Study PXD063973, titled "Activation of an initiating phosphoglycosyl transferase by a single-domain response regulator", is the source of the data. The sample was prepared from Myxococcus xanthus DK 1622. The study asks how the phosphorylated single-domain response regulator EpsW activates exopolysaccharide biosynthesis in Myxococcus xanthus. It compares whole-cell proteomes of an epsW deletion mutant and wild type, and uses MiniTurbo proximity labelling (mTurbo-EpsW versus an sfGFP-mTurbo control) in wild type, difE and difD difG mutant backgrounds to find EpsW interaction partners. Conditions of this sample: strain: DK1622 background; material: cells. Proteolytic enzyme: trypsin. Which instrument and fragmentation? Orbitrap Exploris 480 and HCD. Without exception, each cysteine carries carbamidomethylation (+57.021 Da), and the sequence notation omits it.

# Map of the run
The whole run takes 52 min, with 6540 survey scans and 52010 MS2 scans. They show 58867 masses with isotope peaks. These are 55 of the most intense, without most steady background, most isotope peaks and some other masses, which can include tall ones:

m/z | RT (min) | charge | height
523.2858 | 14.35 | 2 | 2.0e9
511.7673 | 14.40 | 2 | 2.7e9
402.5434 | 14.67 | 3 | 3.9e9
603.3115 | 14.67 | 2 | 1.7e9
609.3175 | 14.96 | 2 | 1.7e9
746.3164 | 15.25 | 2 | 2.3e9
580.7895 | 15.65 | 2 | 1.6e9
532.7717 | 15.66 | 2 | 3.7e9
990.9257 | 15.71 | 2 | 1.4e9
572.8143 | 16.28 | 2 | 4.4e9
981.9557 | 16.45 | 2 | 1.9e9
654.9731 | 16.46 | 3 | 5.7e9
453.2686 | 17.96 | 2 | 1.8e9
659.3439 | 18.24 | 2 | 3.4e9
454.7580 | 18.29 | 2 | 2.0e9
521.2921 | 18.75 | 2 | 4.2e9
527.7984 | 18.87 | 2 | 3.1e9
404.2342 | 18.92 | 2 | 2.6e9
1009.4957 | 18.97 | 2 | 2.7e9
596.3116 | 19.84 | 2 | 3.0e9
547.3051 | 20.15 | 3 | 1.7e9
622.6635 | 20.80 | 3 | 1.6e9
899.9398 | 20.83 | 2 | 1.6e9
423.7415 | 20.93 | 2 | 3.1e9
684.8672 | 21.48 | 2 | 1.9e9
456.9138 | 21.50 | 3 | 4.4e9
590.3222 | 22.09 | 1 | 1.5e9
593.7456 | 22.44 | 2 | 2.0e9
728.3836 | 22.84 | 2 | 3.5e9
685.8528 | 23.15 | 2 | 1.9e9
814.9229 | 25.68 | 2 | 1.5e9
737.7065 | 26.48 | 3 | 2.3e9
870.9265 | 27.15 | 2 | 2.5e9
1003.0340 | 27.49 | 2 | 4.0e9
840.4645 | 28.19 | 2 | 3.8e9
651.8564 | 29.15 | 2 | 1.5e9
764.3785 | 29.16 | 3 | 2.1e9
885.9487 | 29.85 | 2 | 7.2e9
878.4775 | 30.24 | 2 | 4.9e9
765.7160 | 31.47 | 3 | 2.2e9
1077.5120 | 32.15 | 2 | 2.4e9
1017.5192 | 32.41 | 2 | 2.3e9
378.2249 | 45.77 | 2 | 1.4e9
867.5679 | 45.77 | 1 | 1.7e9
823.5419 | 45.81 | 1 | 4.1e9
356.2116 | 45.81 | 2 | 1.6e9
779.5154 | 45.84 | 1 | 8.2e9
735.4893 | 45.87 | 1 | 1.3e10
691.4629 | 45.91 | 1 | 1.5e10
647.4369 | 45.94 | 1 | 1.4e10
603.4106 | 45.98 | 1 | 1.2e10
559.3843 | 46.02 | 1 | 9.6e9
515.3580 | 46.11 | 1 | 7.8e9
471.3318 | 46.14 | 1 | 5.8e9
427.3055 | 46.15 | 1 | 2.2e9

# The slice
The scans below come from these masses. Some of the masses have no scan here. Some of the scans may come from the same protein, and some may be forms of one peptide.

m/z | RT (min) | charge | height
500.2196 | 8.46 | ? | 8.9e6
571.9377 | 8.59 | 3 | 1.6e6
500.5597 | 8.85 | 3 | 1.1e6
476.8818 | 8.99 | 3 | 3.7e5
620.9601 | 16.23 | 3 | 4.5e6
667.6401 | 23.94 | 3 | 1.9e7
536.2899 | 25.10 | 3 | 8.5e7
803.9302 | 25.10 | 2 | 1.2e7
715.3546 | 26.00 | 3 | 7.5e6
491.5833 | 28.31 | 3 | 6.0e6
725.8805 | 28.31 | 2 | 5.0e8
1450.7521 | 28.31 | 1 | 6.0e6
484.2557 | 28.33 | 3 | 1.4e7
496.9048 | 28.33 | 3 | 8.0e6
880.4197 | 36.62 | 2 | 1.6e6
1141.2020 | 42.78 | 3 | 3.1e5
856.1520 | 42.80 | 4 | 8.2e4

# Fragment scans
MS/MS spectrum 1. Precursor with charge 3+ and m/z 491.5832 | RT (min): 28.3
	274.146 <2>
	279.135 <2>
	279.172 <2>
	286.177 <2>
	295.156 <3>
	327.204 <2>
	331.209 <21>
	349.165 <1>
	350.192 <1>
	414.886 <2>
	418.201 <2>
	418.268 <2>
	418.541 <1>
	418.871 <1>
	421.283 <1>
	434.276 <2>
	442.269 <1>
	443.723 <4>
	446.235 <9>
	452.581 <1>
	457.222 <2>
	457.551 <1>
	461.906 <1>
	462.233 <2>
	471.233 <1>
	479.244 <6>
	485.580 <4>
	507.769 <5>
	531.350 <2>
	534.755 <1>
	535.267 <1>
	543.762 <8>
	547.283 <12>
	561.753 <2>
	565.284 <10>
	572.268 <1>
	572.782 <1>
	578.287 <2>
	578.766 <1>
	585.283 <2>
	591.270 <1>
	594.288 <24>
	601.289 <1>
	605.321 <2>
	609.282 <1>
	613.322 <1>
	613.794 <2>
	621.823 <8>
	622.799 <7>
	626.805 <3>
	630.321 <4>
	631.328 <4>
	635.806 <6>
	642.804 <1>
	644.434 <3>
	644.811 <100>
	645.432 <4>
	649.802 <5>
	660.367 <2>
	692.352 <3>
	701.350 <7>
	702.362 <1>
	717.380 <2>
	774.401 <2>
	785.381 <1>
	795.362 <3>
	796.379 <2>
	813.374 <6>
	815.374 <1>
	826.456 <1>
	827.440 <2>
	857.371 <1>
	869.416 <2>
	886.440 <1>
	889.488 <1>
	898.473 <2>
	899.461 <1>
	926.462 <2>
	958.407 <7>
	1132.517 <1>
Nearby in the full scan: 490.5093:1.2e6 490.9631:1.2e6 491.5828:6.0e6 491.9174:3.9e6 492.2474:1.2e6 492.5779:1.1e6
Candidates, best first: none found

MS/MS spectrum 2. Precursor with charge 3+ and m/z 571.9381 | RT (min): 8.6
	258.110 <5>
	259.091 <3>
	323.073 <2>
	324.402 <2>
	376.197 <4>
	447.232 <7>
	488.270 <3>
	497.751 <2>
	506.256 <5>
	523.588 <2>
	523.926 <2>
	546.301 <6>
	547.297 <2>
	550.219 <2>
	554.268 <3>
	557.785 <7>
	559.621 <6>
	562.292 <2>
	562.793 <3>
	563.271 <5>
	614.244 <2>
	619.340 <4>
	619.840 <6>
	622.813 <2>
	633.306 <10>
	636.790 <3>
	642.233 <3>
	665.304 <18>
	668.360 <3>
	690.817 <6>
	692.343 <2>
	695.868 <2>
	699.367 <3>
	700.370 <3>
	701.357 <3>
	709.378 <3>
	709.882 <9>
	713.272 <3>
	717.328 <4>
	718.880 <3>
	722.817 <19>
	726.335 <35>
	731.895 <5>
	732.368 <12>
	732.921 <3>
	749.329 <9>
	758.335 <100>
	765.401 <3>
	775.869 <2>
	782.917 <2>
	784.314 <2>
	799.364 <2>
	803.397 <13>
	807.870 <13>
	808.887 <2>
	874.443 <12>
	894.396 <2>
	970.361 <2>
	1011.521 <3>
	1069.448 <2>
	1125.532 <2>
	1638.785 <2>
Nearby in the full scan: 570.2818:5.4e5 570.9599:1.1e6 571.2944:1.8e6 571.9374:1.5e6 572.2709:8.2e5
Candidates, best first: {"VVADGM[+15.9949]GGHAAGEVASNR": "firm"}
Peak labels:
ion	m/z
y16++	758.335
y16-CH4SO++	726.335
y15++	722.817
y14++	665.304
y17++	807.870
y8+	803.397
y7+	732.368
y9+	874.443
y14-CH4SO++	633.306
y16-H2O++	749.329
y4+	447.232
y15-CH4SO++	690.817
y5+	546.301
y10++	506.256
internal AGE	258.110
y12++	563.271
y3+	376.197
y12-H2O++	554.268
y13++	636.790
y12+	1125.532
y17-CH4SO++	775.869
y17-NH3++	799.364

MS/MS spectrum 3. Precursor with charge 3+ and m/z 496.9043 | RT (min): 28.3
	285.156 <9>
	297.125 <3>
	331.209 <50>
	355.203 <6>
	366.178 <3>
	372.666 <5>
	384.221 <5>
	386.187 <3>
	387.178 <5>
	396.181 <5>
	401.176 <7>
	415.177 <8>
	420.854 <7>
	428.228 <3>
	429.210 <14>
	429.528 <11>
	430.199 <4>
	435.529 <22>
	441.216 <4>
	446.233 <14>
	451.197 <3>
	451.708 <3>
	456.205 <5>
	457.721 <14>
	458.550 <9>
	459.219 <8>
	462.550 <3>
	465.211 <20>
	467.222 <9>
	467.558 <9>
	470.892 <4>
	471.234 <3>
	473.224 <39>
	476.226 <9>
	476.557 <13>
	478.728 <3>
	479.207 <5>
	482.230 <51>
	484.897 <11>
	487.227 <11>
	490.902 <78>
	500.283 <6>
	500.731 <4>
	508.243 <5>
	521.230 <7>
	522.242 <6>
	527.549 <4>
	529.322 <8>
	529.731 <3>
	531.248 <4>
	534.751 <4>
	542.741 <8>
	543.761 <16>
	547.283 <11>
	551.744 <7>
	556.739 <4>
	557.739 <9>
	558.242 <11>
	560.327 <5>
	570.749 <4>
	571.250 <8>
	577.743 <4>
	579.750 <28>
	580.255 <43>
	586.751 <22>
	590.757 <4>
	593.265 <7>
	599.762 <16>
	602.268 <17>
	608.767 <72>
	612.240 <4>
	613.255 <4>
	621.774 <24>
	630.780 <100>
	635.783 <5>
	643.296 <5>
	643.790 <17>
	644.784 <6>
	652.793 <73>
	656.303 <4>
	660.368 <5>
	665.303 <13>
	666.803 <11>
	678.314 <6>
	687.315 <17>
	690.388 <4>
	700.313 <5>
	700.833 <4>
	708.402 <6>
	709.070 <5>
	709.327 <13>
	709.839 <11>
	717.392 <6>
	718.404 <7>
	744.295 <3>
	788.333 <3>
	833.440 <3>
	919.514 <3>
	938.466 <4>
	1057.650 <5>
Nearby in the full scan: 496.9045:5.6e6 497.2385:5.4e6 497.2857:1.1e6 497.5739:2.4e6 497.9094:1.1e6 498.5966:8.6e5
Candidates, best first: no confident match

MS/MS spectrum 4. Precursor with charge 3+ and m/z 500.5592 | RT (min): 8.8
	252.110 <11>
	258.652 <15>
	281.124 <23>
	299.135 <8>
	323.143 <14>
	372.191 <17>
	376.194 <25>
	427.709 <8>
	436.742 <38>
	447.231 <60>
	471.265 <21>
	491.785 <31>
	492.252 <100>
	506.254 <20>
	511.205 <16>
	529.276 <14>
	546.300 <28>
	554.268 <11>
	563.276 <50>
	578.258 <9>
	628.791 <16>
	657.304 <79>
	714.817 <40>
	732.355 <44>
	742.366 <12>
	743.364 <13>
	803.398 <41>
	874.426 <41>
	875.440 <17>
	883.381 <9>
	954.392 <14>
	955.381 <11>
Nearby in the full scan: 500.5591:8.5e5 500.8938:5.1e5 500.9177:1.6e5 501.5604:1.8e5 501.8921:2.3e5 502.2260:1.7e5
Against scan 2, this peptide measures about 214.14 Da lighter. The peaks in common include scan 2's y3+, y4+, y5+, y7+, y8+, y9+, y10++ and y12++.
Candidates, best first: {"ADGMGGHAAGEVASNR": "firm"}
Peak labels:
ion	m/z
y14++	657.304
y4+	447.231
y12++	563.276
y7+	732.355
y9+	874.426
y8+	803.398
y15++	714.817
y5+	546.300
y3+	376.194
y10++	506.254
internal VASN	372.191
y13++	628.791
b11+	954.392
y5-NH3+	529.276
internal GGH	252.110
y12-H2O++	554.268

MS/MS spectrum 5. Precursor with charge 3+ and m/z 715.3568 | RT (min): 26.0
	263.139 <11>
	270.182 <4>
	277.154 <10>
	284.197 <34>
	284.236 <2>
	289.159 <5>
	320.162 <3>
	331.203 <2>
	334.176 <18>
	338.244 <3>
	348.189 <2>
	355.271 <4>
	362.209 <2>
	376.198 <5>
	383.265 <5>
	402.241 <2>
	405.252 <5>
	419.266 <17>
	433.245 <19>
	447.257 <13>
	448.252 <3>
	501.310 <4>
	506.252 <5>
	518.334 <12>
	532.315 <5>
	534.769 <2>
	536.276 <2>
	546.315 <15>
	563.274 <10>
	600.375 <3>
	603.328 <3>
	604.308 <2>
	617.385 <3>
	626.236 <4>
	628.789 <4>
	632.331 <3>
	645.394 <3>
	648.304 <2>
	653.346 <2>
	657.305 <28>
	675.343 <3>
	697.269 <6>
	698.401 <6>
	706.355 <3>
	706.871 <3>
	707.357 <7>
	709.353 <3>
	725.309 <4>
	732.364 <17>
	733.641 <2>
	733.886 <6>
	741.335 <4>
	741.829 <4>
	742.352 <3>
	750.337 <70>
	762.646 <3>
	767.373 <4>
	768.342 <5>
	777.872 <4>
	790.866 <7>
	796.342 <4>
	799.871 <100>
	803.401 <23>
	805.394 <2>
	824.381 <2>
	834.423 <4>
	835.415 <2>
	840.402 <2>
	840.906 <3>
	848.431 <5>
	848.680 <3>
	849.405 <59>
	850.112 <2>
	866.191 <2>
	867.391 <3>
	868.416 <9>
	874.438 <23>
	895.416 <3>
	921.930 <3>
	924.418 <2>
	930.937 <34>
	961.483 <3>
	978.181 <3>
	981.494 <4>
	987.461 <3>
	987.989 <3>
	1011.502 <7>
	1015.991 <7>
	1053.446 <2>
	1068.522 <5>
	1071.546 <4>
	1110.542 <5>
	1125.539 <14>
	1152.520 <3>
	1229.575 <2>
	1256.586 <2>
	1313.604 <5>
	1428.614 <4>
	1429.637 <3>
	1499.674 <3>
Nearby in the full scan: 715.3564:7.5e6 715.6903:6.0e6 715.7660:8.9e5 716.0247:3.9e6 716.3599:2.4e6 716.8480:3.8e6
Relative to scan 4, this peptide measures about 644.39 Da heavier. Shared peaks include scan 4's y3+, y7+, y8+, y9+, y10++, y12++, y13++ and y14++.
Candidates, best first: {"LGLYVVADGMGGHAAGEVASNR": "firm"}
Peak labels:
ion	m/z
b17++	799.871
y16++	750.337
b18++	849.405
b3+	284.197
y19++	930.937
y14++	657.305
y8+	803.401
y9+	874.438
internal GLYV	433.245
internal GLY	334.176
a4+	419.266
y7+	732.364
y12+	1125.539
b4+	447.257
internal YV	263.139
y12++	563.274
internal LY	277.154
y21++	1015.991
y10+	1011.502
b17-H2O++	790.866
y11+	1068.522
y10++	506.252
y14+	1313.604
y3+	376.198
y2+	289.159
y15+	1428.614
internal VVA	270.182
y13++	628.789
y16-NH3++	741.829
y16-H2O++	741.335
b6+	645.394
y6+	675.343
y16+	1499.674
y18-NH3++	840.906
parent-H2O+++	709.353
y20++	987.461
y19-H2O++	921.930
b18-H2O++	840.402
internal YVV	362.209
y14-H2O++	648.304
y11++	534.769
y13+	1256.586

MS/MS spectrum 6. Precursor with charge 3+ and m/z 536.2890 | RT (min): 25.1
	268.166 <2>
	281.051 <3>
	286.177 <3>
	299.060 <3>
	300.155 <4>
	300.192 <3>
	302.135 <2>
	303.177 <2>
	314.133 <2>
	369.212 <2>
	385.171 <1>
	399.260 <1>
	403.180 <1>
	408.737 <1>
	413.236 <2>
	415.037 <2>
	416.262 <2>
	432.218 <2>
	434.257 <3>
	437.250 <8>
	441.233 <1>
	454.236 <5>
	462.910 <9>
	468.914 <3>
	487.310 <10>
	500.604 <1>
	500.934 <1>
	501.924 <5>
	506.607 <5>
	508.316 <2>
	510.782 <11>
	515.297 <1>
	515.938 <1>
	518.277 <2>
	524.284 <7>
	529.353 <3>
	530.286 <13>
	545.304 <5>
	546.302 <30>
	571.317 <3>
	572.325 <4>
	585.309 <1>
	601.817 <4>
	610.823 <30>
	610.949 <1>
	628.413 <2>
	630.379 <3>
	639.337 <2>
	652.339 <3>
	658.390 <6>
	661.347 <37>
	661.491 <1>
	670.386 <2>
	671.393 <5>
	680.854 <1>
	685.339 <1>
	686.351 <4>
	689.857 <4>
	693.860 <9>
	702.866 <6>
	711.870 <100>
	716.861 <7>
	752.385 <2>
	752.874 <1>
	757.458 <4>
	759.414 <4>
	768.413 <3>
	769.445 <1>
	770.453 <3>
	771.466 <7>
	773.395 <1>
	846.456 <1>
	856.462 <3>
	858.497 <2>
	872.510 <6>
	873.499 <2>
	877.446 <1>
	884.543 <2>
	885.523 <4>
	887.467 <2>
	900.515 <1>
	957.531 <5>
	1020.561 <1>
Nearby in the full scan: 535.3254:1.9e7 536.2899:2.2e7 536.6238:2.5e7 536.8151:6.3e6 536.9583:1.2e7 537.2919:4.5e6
Candidates, best first: {"ALTTEAFGLTDVGRR": "firm"}
Peak labels:
ion	m/z
y13++	711.870
y12++	661.347
y10++	546.302
y11++	610.823
parent-H2O+++	530.286
y9++	510.782
y4+	487.310
y8++	437.250
y13-H2O++	702.866
y11-H2O++	601.817
y14-H2O++	759.414
y6-NH3+	686.351
b3+	286.177
y14++	768.413
y8-NH3+	856.462
y12-H2O++	652.339
b4-H2O+	369.212
y8+	873.499
b3-H2O+	268.166
internal TEA	302.135
internal TTEA	403.180
y7++	408.737
y12+++	441.233
y9+	1020.561
y5-NH3+	585.309
Probable co-eluting peptide: SVIVVGPELR (2+, m/z 534.82): b3+ 300.192, b4+ 399.260, y5+ 571.317, y6+ 670.386

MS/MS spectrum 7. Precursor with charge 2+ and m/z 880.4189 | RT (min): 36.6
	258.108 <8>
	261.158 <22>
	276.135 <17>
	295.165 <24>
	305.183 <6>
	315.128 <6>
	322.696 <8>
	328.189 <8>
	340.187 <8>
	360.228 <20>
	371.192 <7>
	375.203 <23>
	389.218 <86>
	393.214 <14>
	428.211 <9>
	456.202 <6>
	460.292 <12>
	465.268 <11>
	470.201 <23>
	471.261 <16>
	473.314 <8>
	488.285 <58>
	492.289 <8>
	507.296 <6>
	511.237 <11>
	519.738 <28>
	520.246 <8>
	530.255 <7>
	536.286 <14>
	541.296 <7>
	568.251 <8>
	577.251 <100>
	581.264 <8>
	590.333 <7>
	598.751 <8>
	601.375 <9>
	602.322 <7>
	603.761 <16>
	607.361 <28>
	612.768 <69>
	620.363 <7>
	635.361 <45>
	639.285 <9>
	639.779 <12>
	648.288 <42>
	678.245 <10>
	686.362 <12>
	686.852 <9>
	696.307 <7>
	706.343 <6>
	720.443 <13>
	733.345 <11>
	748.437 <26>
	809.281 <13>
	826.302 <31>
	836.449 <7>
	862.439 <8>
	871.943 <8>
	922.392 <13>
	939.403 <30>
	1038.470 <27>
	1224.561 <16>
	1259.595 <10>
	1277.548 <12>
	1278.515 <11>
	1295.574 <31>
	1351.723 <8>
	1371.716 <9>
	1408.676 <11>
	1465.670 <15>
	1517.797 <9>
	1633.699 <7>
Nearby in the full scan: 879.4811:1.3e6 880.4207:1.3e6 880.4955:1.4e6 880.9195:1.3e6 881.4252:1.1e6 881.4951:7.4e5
Candidates, best first: {"QHNEDAMLVDAALGLY": "firm"}
Peak labels:
ion	m/z
b10++	577.251
b11++	612.768
b12++	648.288
b12+	1295.574
b7+	826.302
b8+	939.403
b9++	519.738
b9+	1038.470
y2+	295.165
b8++	470.201
b11-H2O++	603.761
b14+	1465.670
b7-NH3+	809.281
b12-NH3++	639.779
b12-H2O+	1277.548
b14++	733.345
y4+	465.268
b13+	1408.676
b6-NH3+	678.245
b12-H2O++	639.285
internal DAA	258.108
b10-H2O++	568.251
internal LVD	328.189
internal DAAL	371.192
b13-NH3++	696.307

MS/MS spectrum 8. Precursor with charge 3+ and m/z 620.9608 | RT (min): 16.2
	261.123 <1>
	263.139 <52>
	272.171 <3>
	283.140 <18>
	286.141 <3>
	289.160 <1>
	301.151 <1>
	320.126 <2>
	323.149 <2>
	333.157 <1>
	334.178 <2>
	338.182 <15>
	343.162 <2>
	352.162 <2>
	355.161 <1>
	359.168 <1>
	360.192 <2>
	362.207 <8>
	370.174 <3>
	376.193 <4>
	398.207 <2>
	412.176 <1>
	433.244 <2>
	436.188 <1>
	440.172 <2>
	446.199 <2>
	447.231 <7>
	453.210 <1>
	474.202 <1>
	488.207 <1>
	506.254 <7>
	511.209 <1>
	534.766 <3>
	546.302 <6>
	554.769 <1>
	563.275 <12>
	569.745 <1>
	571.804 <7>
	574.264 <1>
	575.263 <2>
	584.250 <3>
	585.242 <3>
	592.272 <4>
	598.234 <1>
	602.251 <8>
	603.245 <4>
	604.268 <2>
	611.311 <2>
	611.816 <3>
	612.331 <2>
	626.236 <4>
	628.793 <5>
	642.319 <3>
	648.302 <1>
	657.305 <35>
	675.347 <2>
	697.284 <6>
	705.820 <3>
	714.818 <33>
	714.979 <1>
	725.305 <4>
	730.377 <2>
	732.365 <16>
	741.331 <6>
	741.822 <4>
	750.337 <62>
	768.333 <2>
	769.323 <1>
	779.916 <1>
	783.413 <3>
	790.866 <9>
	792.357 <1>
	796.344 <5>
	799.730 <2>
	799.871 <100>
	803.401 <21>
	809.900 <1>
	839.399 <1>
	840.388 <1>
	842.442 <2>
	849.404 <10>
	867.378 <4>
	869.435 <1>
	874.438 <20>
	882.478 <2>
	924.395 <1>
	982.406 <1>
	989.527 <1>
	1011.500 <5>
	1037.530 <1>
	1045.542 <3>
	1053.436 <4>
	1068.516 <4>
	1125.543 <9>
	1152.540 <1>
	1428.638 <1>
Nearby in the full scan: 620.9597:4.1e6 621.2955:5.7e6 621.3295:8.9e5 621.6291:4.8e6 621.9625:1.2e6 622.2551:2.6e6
Relative to scan 5, this peptide measures about 283.19 Da lighter. The peaks in common include scan 5's y11+, y11++, y12+, y12++, y13++, y14++, y15+ and y16++. Moved by the same mass: scan 5's b6+ to 362.207 (b3+ here).
Candidates, best first: {"YVVADGMGGHAAGEVASNR": "firm"}
Peak labels:
ion	m/z
y17++	799.871
y16++	750.337
b2+	263.139
y14++	657.305
y15++	714.818
y8+	803.401
y9+	874.438
y7+	732.365
y12++	563.275
y18++	849.404
y12+	1125.543
y17-H2O++	790.866
b3+	362.207
y10++	506.254
y4+	447.231
y5+	546.302
y16-H2O++	741.331
y13++	628.793
y10+	1011.500
y3+	376.193
y16-NH3++	741.822
y11+	1068.516
y11++	534.766
internal VAD	286.141
y15-H2O++	705.820
y6+	675.347
internal GGHA	323.149
internal VADG	343.162
b4+	433.244
y15+	1428.638
y3-NH3+	359.168
y2+	289.160
y14-H2O++	648.302

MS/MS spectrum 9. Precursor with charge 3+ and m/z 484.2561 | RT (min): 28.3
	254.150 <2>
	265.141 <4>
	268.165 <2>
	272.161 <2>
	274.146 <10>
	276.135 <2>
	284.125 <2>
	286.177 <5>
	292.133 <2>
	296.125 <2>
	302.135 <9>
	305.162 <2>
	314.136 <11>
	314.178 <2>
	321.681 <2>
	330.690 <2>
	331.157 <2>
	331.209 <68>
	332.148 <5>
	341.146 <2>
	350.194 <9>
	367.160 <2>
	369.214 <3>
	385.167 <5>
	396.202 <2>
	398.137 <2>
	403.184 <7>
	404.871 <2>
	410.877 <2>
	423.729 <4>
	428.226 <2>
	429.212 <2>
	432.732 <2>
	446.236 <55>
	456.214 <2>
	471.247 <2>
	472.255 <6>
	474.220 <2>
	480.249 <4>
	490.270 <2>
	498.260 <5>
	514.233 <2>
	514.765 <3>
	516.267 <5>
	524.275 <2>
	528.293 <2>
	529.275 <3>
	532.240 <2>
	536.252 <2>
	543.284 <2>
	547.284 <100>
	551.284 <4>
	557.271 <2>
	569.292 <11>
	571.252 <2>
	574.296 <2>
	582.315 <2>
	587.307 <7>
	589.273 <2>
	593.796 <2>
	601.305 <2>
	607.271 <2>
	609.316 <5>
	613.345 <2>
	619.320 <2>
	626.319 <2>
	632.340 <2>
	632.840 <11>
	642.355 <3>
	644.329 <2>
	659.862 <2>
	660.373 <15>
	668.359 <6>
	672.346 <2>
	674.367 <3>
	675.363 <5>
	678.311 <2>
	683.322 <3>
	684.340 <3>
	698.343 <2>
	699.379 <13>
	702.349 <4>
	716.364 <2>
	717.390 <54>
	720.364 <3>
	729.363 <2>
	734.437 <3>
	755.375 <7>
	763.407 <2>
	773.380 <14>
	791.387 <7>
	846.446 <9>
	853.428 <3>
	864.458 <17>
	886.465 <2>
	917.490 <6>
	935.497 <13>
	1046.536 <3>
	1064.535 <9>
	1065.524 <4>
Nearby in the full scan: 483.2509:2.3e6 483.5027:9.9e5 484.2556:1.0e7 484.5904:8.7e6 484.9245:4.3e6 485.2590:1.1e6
Compared with scan 6, the neutral mass is about 156.10 Da lighter. The peaks in common include scan 6's b3+. Shifted by that mass, divided by the ion's charge: that scan's y4+ to 331.209 (y3+ here), y7++ to 330.690 (y6++ here), y8+ to 717.390 (y7+ here), y9+ to 864.458 (y8+ here), y9++ to 432.732 (y8++ here).
Candidates, best first: {"ALTTEAFGLTDVGR": "firm"}
Peak labels:
ion	m/z
y5+	547.284
y3+	331.209
y4+	446.236
y7+	717.390
y8+	864.458
y6+	660.373
b8-H2O+	773.380
y9+	935.497
y7-H2O+	699.379
b6-H2O+	569.292
internal TTE-H2O	314.136
y5++	274.146
y7-H2O++	350.194
y10+	1064.535
y8-H2O+	846.446
internal TEA	302.135
b6+	587.307
b8+	791.387
internal TTEA	403.184
y9-H2O+	917.490
internal TTE	332.148
b3+	286.177
b5+	516.267
b5-H2O+	498.260
y8-H2O++	423.729
y5-H2O++	265.141
y10-H2O+	1046.536
y6-H2O+	642.355
y5-H2O+	529.275
b4-H2O+	369.214
internal AFG	276.135
y4-NH3+	429.212
y4-H2O+	428.226
internal TEA-H2O	284.125
b3-H2O+	268.165
b9-H2O+	886.465
b7-H2O+	716.364
y11-H2O++	574.296
internal GLT	272.161
y6++	330.690
y6-H2O++	321.681
y8++	432.732
internal GLT-H2O	254.150

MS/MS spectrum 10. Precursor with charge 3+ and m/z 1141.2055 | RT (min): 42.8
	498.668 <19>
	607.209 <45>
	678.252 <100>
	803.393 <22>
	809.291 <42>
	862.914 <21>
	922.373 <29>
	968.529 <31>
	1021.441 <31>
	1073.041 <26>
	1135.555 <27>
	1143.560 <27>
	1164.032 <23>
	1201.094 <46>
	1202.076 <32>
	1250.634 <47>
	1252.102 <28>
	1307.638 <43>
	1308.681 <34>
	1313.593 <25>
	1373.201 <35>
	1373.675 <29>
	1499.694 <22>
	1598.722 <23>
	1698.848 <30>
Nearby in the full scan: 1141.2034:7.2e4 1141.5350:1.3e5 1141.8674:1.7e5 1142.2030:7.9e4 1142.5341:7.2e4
Compared with scan 5, the neutral mass is about 1277.55 Da heavier. The peaks in common include scan 5's y8+, y14+ and y16+.
Candidates, best first: {"[-17.0265]-QHNEDAMLVDAALGLYVVADGMGGHAAGEVASNR": "good"}
Peak labels:
ion	m/z
b6+	678.252
y26++	1250.634
y25++	1201.094
b5+	607.209
b7+	809.291
b9+	1021.441
b8+	922.373
y24++	1143.560
y14+	1313.593
y17+	1598.722
y8+	803.393
y16+	1499.694
b16++	862.914

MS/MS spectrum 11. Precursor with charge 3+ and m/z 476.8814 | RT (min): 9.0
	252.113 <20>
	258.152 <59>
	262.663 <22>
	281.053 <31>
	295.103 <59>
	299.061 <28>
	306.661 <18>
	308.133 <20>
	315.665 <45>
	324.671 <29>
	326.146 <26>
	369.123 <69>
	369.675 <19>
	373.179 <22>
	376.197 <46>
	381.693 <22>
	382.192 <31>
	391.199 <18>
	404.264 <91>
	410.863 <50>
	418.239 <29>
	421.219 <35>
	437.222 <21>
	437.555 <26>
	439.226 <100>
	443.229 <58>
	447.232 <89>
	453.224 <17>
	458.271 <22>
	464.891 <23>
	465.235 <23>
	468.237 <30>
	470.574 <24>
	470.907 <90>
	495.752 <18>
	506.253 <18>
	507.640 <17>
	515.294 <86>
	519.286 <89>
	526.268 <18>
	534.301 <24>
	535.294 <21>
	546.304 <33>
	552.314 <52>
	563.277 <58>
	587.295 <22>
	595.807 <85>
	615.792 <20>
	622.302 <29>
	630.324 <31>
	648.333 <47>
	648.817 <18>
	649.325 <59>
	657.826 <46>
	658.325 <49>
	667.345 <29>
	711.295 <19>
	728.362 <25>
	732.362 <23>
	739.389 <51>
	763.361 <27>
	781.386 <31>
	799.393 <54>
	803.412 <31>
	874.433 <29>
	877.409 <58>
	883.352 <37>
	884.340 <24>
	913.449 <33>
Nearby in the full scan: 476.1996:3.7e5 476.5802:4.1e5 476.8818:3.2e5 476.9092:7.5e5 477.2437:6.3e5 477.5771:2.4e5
Against scan 4, this peptide measures about 71.03 Da lighter. Recurring here: scan 4's y3+, y4+, y5+, y7+, y8+, y9+, y10++ and y12++. Shifted by that mass: scan 4's b11+ to 883.352 (b10+ here).
Candidates, best first: {"DGMGGHAAGEVASNR": "firm"}
Peak labels:
ion	m/z
y4+	447.232
y12++	563.277
y6-NH3+	658.325
y3+	376.197
b10+	883.352
y5+	546.304
y8+	803.412
y9+	874.433
y7+	732.362
y10++	506.253

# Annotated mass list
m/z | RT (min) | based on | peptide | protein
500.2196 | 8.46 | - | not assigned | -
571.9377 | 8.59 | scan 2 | VVADGM[+15.9949]GGHAAGEVASNR | Protein phosphatase/cyclic nucleotide-binding domain protein (Q1D452)
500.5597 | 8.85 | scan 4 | ADGMGGHAAGEVASNR | Protein phosphatase/cyclic nucleotide-binding domain protein (Q1D452)
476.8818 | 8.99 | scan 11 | DGMGGHAAGEVASNR | Protein phosphatase/cyclic nucleotide-binding domain protein (Q1D452)
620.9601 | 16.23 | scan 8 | YVVADGMGGHAAGEVASNR | Protein phosphatase/cyclic nucleotide-binding domain protein (Q1D452)
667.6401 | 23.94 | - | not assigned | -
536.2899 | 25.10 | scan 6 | ALTTEAFGLTDVGRR | Protein phosphatase/cyclic nucleotide-binding domain protein (Q1D452)
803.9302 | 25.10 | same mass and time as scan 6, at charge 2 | ALTTEAFGLTDVGRR | Protein phosphatase/cyclic nucleotide-binding domain protein (Q1D452)
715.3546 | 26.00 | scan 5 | LGLYVVADGMGGHAAGEVASNR | Protein phosphatase/cyclic nucleotide-binding domain protein (Q1D452)
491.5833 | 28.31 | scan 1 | not assigned | -
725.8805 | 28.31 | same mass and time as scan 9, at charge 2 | ALTTEAFGLTDVGR | Protein phosphatase/cyclic nucleotide-binding domain protein (Q1D452)
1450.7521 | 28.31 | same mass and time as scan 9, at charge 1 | ALTTEAFGLTDVGR | Protein phosphatase/cyclic nucleotide-binding domain protein (Q1D452)
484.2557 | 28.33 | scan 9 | ALTTEAFGLTDVGR | Protein phosphatase/cyclic nucleotide-binding domain protein (Q1D452)
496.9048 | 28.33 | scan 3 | not assigned | -
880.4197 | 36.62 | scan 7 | QHNEDAMLVDAALGLY | Protein phosphatase/cyclic nucleotide-binding domain protein (Q1D452)
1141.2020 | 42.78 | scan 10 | [-17.0265]-QHNEDAMLVDAALGLYVVADGMGGHAAGEVASNR | Protein phosphatase/cyclic nucleotide-binding domain protein (Q1D452)
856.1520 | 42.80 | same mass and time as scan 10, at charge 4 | [-17.0265]-QHNEDAMLVDAALGLYVVADGMGGHAAGEVASNR | Protein phosphatase/cyclic nucleotide-binding domain protein (Q1D452)

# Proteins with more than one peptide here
- Scans 2, 4, 5, 6, 7, 8, 9, 10 and 11: 9 peptides of Protein phosphatase/cyclic nucleotide-binding domain protein (MXAN_4398, Q1D452). These scans cover residues 2-16 and 18-51 of its 424 residues.